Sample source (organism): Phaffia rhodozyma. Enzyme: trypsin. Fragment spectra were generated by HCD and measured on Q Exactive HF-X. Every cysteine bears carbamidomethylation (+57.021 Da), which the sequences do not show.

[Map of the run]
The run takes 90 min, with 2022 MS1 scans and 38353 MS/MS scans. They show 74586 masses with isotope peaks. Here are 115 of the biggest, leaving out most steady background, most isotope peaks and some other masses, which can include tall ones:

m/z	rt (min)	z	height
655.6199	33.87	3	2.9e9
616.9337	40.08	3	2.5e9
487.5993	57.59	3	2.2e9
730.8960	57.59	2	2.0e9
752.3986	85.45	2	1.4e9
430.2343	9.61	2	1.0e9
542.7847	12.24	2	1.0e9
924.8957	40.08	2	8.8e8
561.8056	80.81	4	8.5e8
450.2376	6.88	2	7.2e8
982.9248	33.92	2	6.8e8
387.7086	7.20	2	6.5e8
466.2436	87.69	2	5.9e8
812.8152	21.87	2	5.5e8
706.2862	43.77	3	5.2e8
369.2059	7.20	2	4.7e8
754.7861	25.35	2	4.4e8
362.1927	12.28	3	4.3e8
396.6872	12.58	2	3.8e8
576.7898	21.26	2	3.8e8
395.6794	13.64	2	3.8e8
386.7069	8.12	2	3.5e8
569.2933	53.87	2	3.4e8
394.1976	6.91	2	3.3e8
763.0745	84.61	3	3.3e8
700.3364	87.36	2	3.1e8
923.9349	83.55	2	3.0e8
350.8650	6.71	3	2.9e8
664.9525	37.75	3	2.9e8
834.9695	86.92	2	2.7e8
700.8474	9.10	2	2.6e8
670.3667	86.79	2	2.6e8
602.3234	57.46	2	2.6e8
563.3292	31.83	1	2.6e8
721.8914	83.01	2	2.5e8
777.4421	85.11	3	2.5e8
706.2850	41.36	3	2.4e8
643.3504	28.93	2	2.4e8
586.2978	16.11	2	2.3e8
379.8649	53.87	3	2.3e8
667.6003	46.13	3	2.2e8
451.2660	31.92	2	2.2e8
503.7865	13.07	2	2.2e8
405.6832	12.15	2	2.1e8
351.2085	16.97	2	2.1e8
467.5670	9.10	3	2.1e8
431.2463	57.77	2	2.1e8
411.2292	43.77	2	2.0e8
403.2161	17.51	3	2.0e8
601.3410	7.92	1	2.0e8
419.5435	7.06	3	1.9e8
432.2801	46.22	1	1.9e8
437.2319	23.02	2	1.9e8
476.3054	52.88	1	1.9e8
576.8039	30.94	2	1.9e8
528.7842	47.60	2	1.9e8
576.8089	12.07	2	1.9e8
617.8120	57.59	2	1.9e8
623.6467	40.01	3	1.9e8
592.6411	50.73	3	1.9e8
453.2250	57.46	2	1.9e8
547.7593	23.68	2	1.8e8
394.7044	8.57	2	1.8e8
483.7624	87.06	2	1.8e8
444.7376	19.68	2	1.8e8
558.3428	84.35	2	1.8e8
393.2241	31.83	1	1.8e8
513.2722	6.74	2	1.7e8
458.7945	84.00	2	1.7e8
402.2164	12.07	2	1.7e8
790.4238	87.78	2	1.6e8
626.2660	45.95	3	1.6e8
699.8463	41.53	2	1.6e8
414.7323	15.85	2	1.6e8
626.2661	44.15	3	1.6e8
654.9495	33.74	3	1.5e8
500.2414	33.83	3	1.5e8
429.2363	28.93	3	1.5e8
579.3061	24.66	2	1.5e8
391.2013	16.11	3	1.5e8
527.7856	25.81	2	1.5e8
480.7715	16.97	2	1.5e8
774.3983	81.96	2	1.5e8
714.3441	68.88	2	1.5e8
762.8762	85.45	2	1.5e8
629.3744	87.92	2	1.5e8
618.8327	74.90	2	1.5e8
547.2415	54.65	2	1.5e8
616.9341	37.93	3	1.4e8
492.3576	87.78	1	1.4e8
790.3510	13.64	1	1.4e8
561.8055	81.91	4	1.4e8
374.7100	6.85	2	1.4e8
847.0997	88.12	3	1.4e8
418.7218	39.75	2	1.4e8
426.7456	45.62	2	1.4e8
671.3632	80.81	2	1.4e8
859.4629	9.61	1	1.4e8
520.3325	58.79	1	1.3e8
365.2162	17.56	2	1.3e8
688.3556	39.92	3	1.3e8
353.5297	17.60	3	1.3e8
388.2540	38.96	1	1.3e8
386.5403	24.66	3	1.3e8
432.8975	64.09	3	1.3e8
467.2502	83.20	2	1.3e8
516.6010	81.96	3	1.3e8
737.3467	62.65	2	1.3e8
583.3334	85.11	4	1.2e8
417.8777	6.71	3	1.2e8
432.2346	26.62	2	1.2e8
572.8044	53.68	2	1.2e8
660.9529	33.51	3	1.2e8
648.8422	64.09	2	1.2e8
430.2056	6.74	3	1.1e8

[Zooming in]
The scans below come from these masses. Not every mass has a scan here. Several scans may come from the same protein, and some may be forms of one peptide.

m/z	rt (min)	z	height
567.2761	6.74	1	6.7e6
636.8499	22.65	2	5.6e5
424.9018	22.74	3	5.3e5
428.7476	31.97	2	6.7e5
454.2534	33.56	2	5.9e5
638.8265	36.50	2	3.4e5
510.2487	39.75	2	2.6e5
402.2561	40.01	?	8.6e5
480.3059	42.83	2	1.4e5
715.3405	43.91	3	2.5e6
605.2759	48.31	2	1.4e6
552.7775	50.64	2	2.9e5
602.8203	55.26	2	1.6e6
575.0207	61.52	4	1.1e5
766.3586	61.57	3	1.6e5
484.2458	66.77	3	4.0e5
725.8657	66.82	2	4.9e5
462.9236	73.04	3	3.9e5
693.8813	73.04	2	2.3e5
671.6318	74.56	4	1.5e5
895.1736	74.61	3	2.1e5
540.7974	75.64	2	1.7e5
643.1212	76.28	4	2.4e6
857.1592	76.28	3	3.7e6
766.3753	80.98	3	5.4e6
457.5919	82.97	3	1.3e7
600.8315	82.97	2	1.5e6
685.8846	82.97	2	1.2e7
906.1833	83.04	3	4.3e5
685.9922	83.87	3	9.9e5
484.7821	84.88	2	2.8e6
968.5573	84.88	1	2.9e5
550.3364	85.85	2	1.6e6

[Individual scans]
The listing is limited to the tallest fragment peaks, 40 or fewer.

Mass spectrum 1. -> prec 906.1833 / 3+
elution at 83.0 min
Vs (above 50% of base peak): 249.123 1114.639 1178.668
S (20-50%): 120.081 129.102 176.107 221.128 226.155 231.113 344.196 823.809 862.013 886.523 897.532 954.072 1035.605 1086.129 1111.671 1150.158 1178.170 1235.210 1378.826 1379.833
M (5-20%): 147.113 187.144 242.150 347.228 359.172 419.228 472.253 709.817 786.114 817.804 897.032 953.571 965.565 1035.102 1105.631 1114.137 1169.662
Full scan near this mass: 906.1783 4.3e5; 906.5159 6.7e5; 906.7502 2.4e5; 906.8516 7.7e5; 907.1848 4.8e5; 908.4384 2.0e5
Interpretation: FTIGAGTYLATNKPAVPKPTVLETVK
Certainty: high
Alternatives: nothing close
Source protein: Uncharacterized protein (A0A0F7SNV9, Phaffia rhodozyma)
What each peak is: 120.081 -> immonium F | 129.102 -> y1-H2O | 147.113 -> y1 | 221.128 -> a2 | 226.155 -> internal KP | 231.113 -> b2-H2O | 242.150 -> internal IGA | 249.123 -> b2 | 344.196 -> b3-H2O | 347.228 -> y3 | 419.228 -> b4 | 472.253 -> b5-H2O | 886.523 -> y8 | 897.032 -> y17++ | 953.571 -> y18++ | 954.072 -> y18++ isotope | 1035.102 -> y19++ | 1105.631 -> y21-NH3++ | 1111.671 -> y10 | 1114.137 -> y21++ | 1169.662 -> y23-NH3++ | 1178.170 -> y23++ | 1378.826 -> y13 | 1379.833 -> y13 isotope

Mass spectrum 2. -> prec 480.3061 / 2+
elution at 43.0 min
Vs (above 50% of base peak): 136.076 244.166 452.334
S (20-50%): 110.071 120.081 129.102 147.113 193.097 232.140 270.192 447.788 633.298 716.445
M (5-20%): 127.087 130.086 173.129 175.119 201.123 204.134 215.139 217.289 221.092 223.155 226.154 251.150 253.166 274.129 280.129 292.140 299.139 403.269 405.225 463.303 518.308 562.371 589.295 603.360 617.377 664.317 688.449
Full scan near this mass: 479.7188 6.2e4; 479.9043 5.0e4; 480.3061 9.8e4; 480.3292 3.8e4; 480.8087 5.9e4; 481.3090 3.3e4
Interpretation: GPHLIVVPK
Certainty: very high
Alternatives: nothing close
Source protein: Chromatin remodelling complex atpase chain (A0A0F7SQW8, Phaffia rhodozyma)
What each peak is: 110.071 -> immonium H | 127.087 -> a2 | 129.102 -> y1-H2O | 130.086 -> y1-NH3 | 147.113 -> y1 | 226.154 -> y2-H2O | 244.166 -> y2 | 274.129 -> b3-H2O | 292.140 -> b3 | 403.269 -> y7++ | 405.225 -> b4 | 463.303 -> internal HLIV | 518.308 -> b5 | 617.377 -> b6 | 688.449 -> a7 | 716.445 -> b7

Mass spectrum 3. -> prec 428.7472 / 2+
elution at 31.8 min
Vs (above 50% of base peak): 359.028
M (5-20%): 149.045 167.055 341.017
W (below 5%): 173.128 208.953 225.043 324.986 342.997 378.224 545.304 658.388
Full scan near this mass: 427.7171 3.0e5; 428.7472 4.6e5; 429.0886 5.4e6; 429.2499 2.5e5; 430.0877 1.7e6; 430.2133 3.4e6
Interpretation: TPIEIQR
Certainty: high
Alternatives: nothing close
Source protein: Chromatin remodelling complex atpase chain (A0A0F7SQW8, Phaffia rhodozyma)
What each peak is: 378.224 -> y6++ | 545.304 -> y4 | 658.388 -> y5

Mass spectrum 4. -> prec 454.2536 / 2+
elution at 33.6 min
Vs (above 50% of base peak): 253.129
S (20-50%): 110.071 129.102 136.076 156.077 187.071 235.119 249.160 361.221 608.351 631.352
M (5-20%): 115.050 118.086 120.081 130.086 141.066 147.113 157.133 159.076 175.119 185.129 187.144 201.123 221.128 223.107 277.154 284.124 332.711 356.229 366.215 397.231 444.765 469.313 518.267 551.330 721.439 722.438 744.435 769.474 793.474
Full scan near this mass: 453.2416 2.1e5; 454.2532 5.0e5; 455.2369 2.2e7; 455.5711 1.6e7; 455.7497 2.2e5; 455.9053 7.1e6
Interpretation: ADIK(+114.04)IPH
Certainty: very high
Alternatives: nothing close
Source protein: Uncharacterized protein (A0A0F7SNV9, Phaffia rhodozyma)
What each peak is: 110.071 -> immonium H | 156.077 -> y1 | 159.076 -> a2 | 187.071 -> b2 | 235.119 -> y2-H2O | 253.129 -> y2 | 361.221 -> y5++ | 366.215 -> y3 | 469.313 -> internal IK(+114.04)I | 608.351 -> y4 | 721.439 -> y5

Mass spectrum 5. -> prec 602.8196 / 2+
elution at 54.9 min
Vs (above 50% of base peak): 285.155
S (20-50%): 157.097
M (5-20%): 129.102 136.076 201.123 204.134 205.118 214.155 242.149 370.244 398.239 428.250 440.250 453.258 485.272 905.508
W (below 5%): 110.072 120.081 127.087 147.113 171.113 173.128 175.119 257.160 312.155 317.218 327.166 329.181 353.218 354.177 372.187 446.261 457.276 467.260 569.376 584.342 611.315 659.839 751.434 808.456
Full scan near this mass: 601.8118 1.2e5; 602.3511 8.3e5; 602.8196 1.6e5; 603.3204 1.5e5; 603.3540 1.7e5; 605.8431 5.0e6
Interpretation: AGGGGPGGYTILGK
Certainty: high
Alternatives: nothing close
Source protein: Uncharacterized protein (A0A0F7SNV9, Phaffia rhodozyma)
What each peak is: 129.102 -> y1-H2O | 136.076 -> immonium Y | 147.113 -> y1 | 204.134 -> y2 | 317.218 -> y3 | 453.258 -> y9++ | 751.434 -> y7 | 808.456 -> y8 | 905.508 -> y9

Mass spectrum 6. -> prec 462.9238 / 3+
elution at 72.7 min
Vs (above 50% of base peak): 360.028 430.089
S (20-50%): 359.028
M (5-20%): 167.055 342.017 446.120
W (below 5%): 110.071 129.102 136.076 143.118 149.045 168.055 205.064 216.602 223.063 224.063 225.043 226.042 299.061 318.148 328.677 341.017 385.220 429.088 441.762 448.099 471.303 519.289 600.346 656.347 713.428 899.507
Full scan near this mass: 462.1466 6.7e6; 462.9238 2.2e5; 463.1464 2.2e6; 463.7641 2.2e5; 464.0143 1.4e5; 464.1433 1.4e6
Interpretation: GIGM(+15.99)LWIEPAKR
Certainty: high
Alternatives: nothing close
Source protein: Chromatin remodelling complex atpase chain (A0A0F7SQW8, Phaffia rhodozyma)
What each peak is: 143.118 -> a2 | 471.303 -> y4 | 600.346 -> y5 | 713.428 -> y6 | 899.507 -> y7

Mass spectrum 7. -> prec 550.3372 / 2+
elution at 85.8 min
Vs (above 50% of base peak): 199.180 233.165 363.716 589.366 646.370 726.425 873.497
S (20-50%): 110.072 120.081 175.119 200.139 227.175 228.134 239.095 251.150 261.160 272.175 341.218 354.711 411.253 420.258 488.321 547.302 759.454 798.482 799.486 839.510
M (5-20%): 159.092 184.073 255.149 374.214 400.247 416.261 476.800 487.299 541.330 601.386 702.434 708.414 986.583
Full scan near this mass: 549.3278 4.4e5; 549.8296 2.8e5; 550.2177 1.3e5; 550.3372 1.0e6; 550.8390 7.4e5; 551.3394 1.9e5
Interpretation: LLNIVMQLR
Certainty: very high
Alternatives: nothing close
Source protein: Chromatin remodelling complex atpase chain (A0A0F7SQW8, Phaffia rhodozyma)
What each peak is: 175.119 -> y1 | 199.180 -> a2 | 227.175 -> b2 | 341.218 -> b3 | 416.261 -> y3 | 541.330 -> parent-H2O++ | 547.302 -> y4 | 646.370 -> y5 | 759.454 -> y6 | 873.497 -> y7 | 986.583 -> y8

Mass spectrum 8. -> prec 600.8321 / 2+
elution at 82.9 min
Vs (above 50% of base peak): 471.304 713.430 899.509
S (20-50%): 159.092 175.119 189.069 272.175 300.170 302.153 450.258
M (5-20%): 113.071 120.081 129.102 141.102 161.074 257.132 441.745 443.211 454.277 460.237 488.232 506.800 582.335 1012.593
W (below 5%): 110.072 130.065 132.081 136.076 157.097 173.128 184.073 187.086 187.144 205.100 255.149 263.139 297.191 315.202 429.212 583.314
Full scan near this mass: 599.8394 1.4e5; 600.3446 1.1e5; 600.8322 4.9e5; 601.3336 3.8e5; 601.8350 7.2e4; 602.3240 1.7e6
Against scan 6, this peptide measures about 186.10 Da lighter. Shared peaks include scan 6's y4, y6 and y7.
Interpretation: GMLWIEPAKR
Certainty: very high
Alternatives: nothing close
Source protein: Chromatin remodelling complex atpase chain (A0A0F7SQW8, Phaffia rhodozyma)
What each peak is: 159.092 -> immonium W | 161.074 -> a2 | 175.119 -> y1 | 189.069 -> b2 | 272.175 -> internal LW-CO | 297.191 -> internal PAK | 300.170 -> internal LW | 302.153 -> b3 | 429.212 -> internal WIE | 441.745 -> y7-NH3++ | 450.258 -> y7++ | 454.277 -> y4-NH3 | 460.237 -> a4 | 471.304 -> y4 | 488.232 -> b4 | 506.800 -> y8++ | 582.335 -> y5-H2O | 713.430 -> y6 | 899.509 -> y7 | 1012.593 -> y8

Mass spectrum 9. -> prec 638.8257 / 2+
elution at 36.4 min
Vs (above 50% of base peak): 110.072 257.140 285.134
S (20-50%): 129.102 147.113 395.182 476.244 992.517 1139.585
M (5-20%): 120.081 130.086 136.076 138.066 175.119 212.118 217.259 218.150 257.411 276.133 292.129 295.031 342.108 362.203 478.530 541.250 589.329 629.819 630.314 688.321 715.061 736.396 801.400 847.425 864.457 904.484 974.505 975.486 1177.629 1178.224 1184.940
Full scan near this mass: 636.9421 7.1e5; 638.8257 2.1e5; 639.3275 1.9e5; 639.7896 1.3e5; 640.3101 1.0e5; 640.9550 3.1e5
Interpretation: HFQQFINGSAK
Certainty: very high
Alternatives: nothing close
Source protein: Chromatin remodelling complex atpase chain (A0A0F7SQW8, Phaffia rhodozyma)
What each peak is: 110.072 -> immonium H | 120.081 -> immonium F | 129.102 -> y1-H2O | 130.086 -> y1-NH3 | 147.113 -> y1 | 218.150 -> y2 | 257.140 -> a2 | 276.133 -> internal FQ | 285.134 -> b2 | 362.203 -> y4 | 395.182 -> b3-H2O | 476.244 -> y5 | 541.250 -> b4 | 589.329 -> y6 | 629.819 -> parent-H2O++ | 630.314 -> parent-NH3++ | 688.321 -> b5 | 736.396 -> y7 | 801.400 -> b6 | 847.425 -> y8-NH3 | 864.457 -> y8 | 974.505 -> y9-H2O | 975.486 -> y9-NH3 | 992.517 -> y9 | 1139.585 -> y10

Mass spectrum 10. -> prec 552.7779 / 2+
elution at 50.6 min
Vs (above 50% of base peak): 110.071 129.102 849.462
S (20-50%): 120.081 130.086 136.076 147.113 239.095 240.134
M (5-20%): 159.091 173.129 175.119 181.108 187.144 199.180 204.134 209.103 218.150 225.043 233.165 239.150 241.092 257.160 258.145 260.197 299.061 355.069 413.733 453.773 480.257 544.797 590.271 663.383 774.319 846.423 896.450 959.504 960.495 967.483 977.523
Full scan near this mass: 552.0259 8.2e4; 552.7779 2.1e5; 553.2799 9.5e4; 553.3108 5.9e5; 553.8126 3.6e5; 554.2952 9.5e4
Interpretation: not identified
Some peaks fit a peptide that may have been co-isolated: KQWFQQIK [z=2] - 147.113 -> y1 | 257.160 -> b2 | 260.197 -> y2 | 663.383 -> y5 | 846.423 -> b6 | 849.462 -> y6 | 959.504 -> b7 | 977.523 -> y7

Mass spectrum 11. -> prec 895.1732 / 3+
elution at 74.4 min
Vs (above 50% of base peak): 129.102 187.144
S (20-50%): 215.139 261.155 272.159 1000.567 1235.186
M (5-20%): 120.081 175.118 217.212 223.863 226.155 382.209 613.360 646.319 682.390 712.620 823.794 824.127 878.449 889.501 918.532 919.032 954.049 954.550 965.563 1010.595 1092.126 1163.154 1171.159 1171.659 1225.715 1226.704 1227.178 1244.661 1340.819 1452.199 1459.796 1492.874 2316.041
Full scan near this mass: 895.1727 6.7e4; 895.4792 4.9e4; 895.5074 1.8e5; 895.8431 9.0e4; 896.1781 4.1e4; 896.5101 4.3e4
Interpretation: TIGAGTYLATNKPAVPKPTVLETVK(+114.04)
Certainty: high
Alternatives: nothing close
Source protein: Uncharacterized protein (A0A0F7SNV9, Phaffia rhodozyma)
What each peak is: 187.144 -> a2 | 215.139 -> b2 | 226.155 -> internal KP | 261.155 -> y1 | 272.159 -> b3 | 382.209 -> b5-H2O | 613.360 -> y10++ | 646.319 -> b7-H2O | 823.794 -> y23+++ | 824.127 -> y23+++ isotope | 889.501 -> parent-NH3+++ | 918.532 -> y16++ | 919.032 -> y16++ isotope | 954.049 -> y17++ | 954.550 -> y17++ isotope | 1000.567 -> y8 | 1010.595 -> y18++ | 1092.126 -> y19++ | 1171.159 -> y21++ | 1171.659 -> y21++ isotope | 1225.715 -> y10 | 1235.186 -> y23++ | 1492.874 -> y13

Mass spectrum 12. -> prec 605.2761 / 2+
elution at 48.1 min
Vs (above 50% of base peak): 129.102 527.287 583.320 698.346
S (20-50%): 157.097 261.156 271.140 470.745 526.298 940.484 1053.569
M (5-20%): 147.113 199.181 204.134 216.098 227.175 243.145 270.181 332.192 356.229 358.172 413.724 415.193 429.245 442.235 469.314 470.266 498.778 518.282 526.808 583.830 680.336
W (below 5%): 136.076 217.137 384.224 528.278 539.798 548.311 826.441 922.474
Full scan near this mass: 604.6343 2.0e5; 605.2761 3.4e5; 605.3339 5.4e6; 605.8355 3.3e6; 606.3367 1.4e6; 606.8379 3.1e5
Interpretation: TNYSVDGYYK
Certainty: low
Alternatives: nothing close
Source protein: Chromatin remodelling complex atpase chain (A0A0F7SQW8, Phaffia rhodozyma), if the peptide is right
What each peak is: 129.102 -> y1-H2O | 136.076 -> immonium Y | 147.113 -> y1 | 216.098 -> b2

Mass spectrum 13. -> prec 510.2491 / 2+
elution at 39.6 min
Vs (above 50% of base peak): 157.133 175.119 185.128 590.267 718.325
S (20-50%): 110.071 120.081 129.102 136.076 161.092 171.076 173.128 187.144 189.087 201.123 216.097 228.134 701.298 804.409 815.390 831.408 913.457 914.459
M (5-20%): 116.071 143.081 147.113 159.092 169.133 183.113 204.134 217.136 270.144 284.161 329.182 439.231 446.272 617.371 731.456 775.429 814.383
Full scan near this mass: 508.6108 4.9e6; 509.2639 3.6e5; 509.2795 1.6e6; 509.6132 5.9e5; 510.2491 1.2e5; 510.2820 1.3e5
Interpretation: STLQNWDR
Certainty: very high
Alternatives: nothing close
Source protein: Chromatin remodelling complex atpase chain (A0A0F7SQW8, Phaffia rhodozyma)
What each peak is: 159.092 -> immonium W | 161.092 -> a2 | 171.076 -> b2-H2O | 175.119 -> y1 | 189.087 -> b2 | 284.161 -> b3-H2O | 590.267 -> y4 | 701.298 -> y5-NH3 | 718.325 -> y5 | 814.383 -> y6-NH3 | 831.408 -> y6

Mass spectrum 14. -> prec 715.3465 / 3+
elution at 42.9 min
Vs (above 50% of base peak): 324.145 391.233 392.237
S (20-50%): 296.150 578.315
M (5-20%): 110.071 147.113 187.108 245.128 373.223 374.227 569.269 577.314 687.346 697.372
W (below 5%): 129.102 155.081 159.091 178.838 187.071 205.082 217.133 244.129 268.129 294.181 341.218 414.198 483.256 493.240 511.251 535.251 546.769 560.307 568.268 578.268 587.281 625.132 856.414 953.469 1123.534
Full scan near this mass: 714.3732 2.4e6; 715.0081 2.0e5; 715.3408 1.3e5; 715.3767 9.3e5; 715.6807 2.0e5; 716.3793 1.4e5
Interpretation: unidentified

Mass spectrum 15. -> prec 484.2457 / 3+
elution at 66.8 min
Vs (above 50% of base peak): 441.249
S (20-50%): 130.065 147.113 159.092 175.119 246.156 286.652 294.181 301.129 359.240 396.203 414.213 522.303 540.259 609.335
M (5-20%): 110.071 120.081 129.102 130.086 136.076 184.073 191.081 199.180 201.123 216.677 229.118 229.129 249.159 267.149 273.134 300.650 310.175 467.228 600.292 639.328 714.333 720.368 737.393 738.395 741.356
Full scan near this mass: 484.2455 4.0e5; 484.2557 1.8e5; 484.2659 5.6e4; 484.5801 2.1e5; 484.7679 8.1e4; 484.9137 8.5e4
Interpretation: HYLWNQSYIAR
Certainty: very high
Alternatives: nothing close
Source protein: Uncharacterized protein (A0A0F7SJV7, Phaffia rhodozyma)
What each peak is: 110.071 -> immonium H | 136.076 -> immonium Y | 159.092 -> immonium W | 175.119 -> y1 | 229.129 -> y2-NH3 | 246.156 -> y2 | 273.134 -> a2 | 300.650 -> b4++ | 301.129 -> b2 | 359.240 -> y3 | 396.203 -> b3-H2O | 414.213 -> b3 | 522.303 -> y4 | 600.292 -> b4 | 609.335 -> y5 | 714.333 -> b5 | 720.368 -> y6-NH3 | 737.393 -> y6

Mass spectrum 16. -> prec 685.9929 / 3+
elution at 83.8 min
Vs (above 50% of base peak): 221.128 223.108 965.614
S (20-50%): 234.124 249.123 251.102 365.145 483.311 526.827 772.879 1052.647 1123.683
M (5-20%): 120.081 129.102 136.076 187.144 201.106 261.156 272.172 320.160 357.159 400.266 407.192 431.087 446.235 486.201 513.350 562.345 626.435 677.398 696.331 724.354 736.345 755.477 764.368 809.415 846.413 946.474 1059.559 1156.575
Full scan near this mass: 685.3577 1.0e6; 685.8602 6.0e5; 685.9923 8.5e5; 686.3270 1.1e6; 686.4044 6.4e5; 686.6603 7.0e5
Interpretation: SYNFPMQELHLSYGQNK
Certainty: very high
Alternatives: nothing close
Source protein: Chromatin remodelling complex atpase chain (A0A0F7SQW8, Phaffia rhodozyma)
What each peak is: 120.081 -> immonium F | 129.102 -> y1-H2O | 136.076 -> immonium Y | 223.108 -> a2 | 251.102 -> b2 | 261.156 -> y2 | 357.159 -> internal PMQ | 365.145 -> b3 | 446.235 -> y4 | 486.201 -> internal PMQE | 696.331 -> y6 | 724.354 -> y12++ | 736.345 -> internal PMQELH | 764.368 -> y13-NH3++ | 772.879 -> y13++ | 809.415 -> y7 | 846.413 -> y14++ | 946.474 -> y8 | 1059.559 -> y9

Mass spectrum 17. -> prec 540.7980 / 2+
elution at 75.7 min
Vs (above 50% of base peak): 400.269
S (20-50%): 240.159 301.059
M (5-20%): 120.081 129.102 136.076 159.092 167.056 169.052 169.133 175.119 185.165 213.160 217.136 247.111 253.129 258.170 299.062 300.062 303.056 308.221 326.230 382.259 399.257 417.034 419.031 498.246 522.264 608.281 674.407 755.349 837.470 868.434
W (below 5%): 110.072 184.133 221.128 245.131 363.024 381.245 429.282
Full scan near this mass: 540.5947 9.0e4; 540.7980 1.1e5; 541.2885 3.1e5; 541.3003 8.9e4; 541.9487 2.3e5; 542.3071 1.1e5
Interpretation: VLIFSQMSR
Certainty: very high
Alternatives: nothing close
Source protein: Chromatin remodelling complex atpase chain (A0A0F7SQW8, Phaffia rhodozyma)
What each peak is: 120.081 -> immonium F | 175.119 -> y1 | 185.165 -> a2 | 213.160 -> b2 | 608.281 -> y5 | 755.349 -> y6 | 868.434 -> y7

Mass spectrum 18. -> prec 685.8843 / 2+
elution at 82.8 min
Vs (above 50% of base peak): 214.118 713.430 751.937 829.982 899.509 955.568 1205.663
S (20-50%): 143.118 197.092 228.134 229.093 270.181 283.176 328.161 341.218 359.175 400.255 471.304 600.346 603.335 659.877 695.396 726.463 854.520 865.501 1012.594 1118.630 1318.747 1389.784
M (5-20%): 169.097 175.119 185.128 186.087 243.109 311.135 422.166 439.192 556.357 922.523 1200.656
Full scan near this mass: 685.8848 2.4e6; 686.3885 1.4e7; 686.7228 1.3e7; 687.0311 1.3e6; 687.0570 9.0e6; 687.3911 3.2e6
Relative to scan 6, this peptide measures about 16.00 Da lighter. Recurring here: scan 6's y4, y5, y6 and y7.
Interpretation: GIGMLWIEPAKR
Certainty: very high
Alternatives: nothing close
Source protein: Chromatin remodelling complex atpase chain (A0A0F7SQW8, Phaffia rhodozyma)
What each peak is: 143.118 -> a2 | 175.119 -> y1 | 228.134 -> b3 | 359.175 -> b4 | 471.304 -> y4 | 600.346 -> y5 | 713.430 -> y6 | 899.509 -> y7 | 1012.594 -> y8 | 1200.656 -> y10
Further peaks fit a co-eluting peptide: VNNAGVLALSYTQGLRPGVK [z=3] - 214.118 -> b2 | 328.161 -> b3 | 400.255 -> y4 | 556.357 -> y5 | 726.463 -> y7 | 854.520 -> y8 | 955.568 -> y9 | 1118.630 -> y10 | 1205.663 -> y11 | 1318.747 -> y12 | 1389.784 -> y13

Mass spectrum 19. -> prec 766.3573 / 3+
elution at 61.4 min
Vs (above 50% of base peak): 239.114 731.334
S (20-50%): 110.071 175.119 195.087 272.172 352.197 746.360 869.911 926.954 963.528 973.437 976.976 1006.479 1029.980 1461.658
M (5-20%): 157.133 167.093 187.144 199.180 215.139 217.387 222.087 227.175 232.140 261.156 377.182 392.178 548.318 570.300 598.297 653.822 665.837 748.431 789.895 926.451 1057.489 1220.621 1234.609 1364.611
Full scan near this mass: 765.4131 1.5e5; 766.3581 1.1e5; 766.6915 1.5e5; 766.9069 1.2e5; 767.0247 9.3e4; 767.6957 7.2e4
Interpretation: THIAEFHPPTCPYPTCVNR
Certainty: high
Alternatives: nothing close
Source protein: FOG: Zn-finger (A0A0F7SP86, Phaffia rhodozyma)
What each peak is: 110.071 -> immonium H | 175.119 -> y1 | 239.114 -> b2 | 352.197 -> b3 | 731.334 -> y12++ | 746.360 -> y6 | 973.437 -> y16++ | 1006.479 -> y8 | 1029.980 -> y17++ | 1364.611 -> y11 | 1461.658 -> y12

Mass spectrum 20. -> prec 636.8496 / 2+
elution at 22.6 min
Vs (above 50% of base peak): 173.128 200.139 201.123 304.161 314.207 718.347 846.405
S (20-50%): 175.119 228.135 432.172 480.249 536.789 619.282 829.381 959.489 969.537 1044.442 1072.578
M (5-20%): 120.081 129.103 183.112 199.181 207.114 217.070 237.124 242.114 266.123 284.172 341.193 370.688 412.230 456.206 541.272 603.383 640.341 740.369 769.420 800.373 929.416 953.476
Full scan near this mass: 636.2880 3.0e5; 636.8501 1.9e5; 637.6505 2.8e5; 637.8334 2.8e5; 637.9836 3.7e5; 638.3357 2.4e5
Interpretation: TVLLQGNKDER
Certainty: very high
Alternatives: nothing close
Source protein: Chromatin remodelling complex atpase chain (A0A0F7SQW8, Phaffia rhodozyma)
What each peak is: 173.128 -> a2 | 175.119 -> y1 | 183.112 -> b2-H2O | 201.123 -> b2 | 304.161 -> y2 | 314.207 -> b3 | 480.249 -> y8++ | 536.789 -> y9++ | 718.347 -> y6 | 829.381 -> y7-NH3 | 846.405 -> y7 | 959.489 -> y8 | 969.537 -> b9 | 1072.578 -> y9
Further peaks fit a co-eluting peptide: NLDECVEAGHK [z=2] - 228.135 -> b2 | 284.172 -> y2 | 341.193 -> y3 | 412.230 -> y4 | 541.272 -> y5 | 640.341 -> y6 | 800.373 -> y7 | 929.416 -> y8 | 1044.442 -> y9

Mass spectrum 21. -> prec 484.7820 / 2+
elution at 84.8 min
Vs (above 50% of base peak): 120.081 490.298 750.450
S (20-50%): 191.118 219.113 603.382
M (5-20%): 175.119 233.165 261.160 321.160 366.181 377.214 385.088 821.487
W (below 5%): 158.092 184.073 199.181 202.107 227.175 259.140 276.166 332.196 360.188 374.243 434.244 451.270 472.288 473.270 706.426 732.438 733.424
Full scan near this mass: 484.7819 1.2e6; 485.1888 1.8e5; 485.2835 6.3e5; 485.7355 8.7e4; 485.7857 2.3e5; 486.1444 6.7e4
Interpretation: FAFLLTTR
Certainty: very high
Alternatives: nothing close
Source protein: Chromatin remodelling complex atpase chain (A0A0F7SQW8, Phaffia rhodozyma)
What each peak is: 120.081 -> immonium F | 158.092 -> y1-NH3 | 175.119 -> y1 | 191.118 -> a2 | 199.181 -> internal LL-CO | 219.113 -> b2 | 227.175 -> internal LL | 233.165 -> internal FL-CO | 259.140 -> y2-NH3 | 261.160 -> internal FL | 276.166 -> y2 | 332.196 -> internal AFL | 360.188 -> y3-NH3 | 366.181 -> b3 | 374.243 -> internal FLL | 377.214 -> y3 | 472.288 -> y4-H2O | 473.270 -> y4-NH3 | 490.298 -> y4 | 603.382 -> y5 | 732.438 -> y6-H2O | 733.424 -> y6-NH3 | 750.450 -> y6 | 821.487 -> y7

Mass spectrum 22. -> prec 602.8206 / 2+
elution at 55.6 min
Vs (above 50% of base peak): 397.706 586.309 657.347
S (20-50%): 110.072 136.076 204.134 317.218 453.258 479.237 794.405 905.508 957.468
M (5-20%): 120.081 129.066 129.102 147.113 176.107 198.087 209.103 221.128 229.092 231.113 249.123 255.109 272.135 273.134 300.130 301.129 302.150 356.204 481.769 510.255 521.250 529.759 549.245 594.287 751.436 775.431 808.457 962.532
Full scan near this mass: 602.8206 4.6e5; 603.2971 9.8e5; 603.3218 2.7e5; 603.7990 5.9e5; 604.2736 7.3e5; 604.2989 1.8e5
The same precursor as scan 5. Shared peaks include that scan's y1, y2, y3, y7, y8, y9 and y9++.
Interpretation: AGGGGPGGYTILGK
Certainty: very high
Alternatives: nothing close
Source protein: Uncharacterized protein (A0A0F7SNV9, Phaffia rhodozyma)
What each peak is: 129.066 -> b2 | 129.102 -> y1-H2O | 136.076 -> immonium Y | 147.113 -> y1 | 204.134 -> y2 | 229.092 -> internal GGGG | 272.135 -> a5 | 300.130 -> b5 | 317.218 -> y3 | 453.258 -> y9++ | 481.769 -> y10++ | 751.436 -> y7 | 808.457 -> y8 | 905.508 -> y9 | 962.532 -> y10

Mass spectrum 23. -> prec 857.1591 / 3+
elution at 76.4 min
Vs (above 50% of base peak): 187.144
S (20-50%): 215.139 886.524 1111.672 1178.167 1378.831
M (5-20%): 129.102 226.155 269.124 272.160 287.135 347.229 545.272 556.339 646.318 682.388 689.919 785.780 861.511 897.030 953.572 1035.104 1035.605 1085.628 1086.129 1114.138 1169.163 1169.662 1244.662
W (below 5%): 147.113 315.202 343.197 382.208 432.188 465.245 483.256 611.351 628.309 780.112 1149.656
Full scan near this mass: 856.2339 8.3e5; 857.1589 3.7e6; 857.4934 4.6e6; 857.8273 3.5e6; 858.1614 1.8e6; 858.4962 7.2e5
Compared with scan 11, the neutral mass is about 114.04 Da lighter. Recurring here: that scan's b2 and b3. Shifted by that mass, divided by the ion's charge: scan 11's y1 to 147.113, y8 to 886.524, y10 to 1111.672, y10++ to 556.339, y13 to 1378.831.
Interpretation: TIGAGTYLATNKPAVPKPTVLETVK
Certainty: very high
Alternatives: nothing close
Source protein: Uncharacterized protein (A0A0F7SNV9, Phaffia rhodozyma)
What each peak is: 129.102 -> y1-H2O | 147.113 -> y1 | 187.144 -> a2 | 215.139 -> b2 | 226.155 -> internal KP | 269.124 -> internal ATN-H2O | 272.160 -> b3 | 287.135 -> internal ATN | 315.202 -> a4 | 343.197 -> b4 | 347.229 -> y3 | 382.208 -> b5-H2O | 483.256 -> b6-H2O | 556.339 -> y10++ | 646.318 -> b7-H2O | 689.919 -> y13++ | 785.780 -> y23+++ | 861.511 -> y16++ | 886.524 -> y8 | 897.030 -> y17++ | 953.572 -> y18++ | 1035.104 -> y19++ | 1035.605 -> y19++ isotope | 1085.628 -> y20++ | 1086.129 -> y20++ isotope | 1111.672 -> y10 | 1114.138 -> y21++ | 1149.656 -> y22++ | 1169.163 -> y23-H2O++ | 1169.662 -> y23-NH3++ | 1178.167 -> y23++ | 1378.831 -> y13

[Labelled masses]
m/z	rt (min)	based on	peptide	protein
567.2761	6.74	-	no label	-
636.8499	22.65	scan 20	TVLLQGNKDER	Chromatin remodelling complex atpase chain (A0A0F7SQW8)
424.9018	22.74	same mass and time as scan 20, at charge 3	TVLLQGNKDER	Chromatin remodelling complex atpase chain (A0A0F7SQW8)
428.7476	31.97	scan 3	TPIEIQR	Chromatin remodelling complex atpase chain (A0A0F7SQW8)
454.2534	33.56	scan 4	ADIK(+114.04)IPH	Uncharacterized protein (A0A0F7SNV9)
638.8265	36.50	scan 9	HFQQFINGSAK	Chromatin remodelling complex atpase chain (A0A0F7SQW8)
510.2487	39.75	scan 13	STLQNWDR	Chromatin remodelling complex atpase chain (A0A0F7SQW8)
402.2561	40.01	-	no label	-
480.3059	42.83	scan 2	GPHLIVVPK	Chromatin remodelling complex atpase chain (A0A0F7SQW8)
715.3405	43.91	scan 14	no label	-
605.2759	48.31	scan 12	TNYSVDGYYK (uncertain)	Chromatin remodelling complex atpase chain (A0A0F7SQW8), if the peptide is right
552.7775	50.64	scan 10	no label	-
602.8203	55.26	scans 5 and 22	AGGGGPGGYTILGK	Uncharacterized protein (A0A0F7SNV9)
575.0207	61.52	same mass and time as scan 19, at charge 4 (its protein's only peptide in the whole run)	THIAEFHPPTCPYPTCVNR	FOG: Zn-finger (A0A0F7SP86) (rests on one peptide)
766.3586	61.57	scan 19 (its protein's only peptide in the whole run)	THIAEFHPPTCPYPTCVNR	FOG: Zn-finger (A0A0F7SP86) (rests on one peptide)
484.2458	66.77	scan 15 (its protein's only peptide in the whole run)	HYLWNQSYIAR	Uncharacterized protein (A0A0F7SJV7) (rests on one peptide)
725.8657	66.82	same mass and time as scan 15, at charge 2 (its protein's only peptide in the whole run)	HYLWNQSYIAR	Uncharacterized protein (A0A0F7SJV7) (rests on one peptide)
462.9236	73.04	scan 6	GIGM(+15.99)LWIEPAKR	Chromatin remodelling complex atpase chain (A0A0F7SQW8)
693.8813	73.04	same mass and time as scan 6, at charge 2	GIGM(+15.99)LWIEPAKR	Chromatin remodelling complex atpase chain (A0A0F7SQW8)
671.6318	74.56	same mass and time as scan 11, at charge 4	TIGAGTYLATNKPAVPKPTVLETVK(+114.04)	Uncharacterized protein (A0A0F7SNV9)
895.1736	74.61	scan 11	TIGAGTYLATNKPAVPKPTVLETVK(+114.04)	Uncharacterized protein (A0A0F7SNV9)
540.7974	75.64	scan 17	VLIFSQMSR	Chromatin remodelling complex atpase chain (A0A0F7SQW8)
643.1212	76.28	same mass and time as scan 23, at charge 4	TIGAGTYLATNKPAVPKPTVLETVK	Uncharacterized protein (A0A0F7SNV9)
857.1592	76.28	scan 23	TIGAGTYLATNKPAVPKPTVLETVK	Uncharacterized protein (A0A0F7SNV9)
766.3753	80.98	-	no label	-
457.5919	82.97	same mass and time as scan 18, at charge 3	GIGMLWIEPAKR	Chromatin remodelling complex atpase chain (A0A0F7SQW8)
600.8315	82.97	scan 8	GMLWIEPAKR	Chromatin remodelling complex atpase chain (A0A0F7SQW8)
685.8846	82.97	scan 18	GIGMLWIEPAKR	Chromatin remodelling complex atpase chain (A0A0F7SQW8)
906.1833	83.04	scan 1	FTIGAGTYLATNKPAVPKPTVLETVK	Uncharacterized protein (A0A0F7SNV9)
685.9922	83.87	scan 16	SYNFPMQELHLSYGQNK	Chromatin remodelling complex atpase chain (A0A0F7SQW8)
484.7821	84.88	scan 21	FAFLLTTR	Chromatin remodelling complex atpase chain (A0A0F7SQW8)
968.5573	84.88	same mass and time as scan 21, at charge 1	FAFLLTTR	Chromatin remodelling complex atpase chain (A0A0F7SQW8)
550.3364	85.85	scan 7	LLNIVMQLR	Chromatin remodelling complex atpase chain (A0A0F7SQW8)

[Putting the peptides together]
- Scans 1, 4, 5, 11, 22 and 23: 4 peptides of Uncharacterized protein (A0A0F7SNV9, Phaffia rhodozyma). These scans cover residues 2-15, 28-53 and 78-84 of its 84 residues.
- Scans 2, 3, 6, 7, 8, 9, 13, 16, 17, 18, 20 and 21: 11 peptides of Chromatin remodelling complex atpase chain (A0A0F7SQW8, Phaffia rhodozyma). These scans cover residues 249-265, 276-286, 467-475, 523-531, 574-581, 744-755, 876-886, 954-970 and 1046-1052 of its 1110 residues. Scan 12 may belong here too.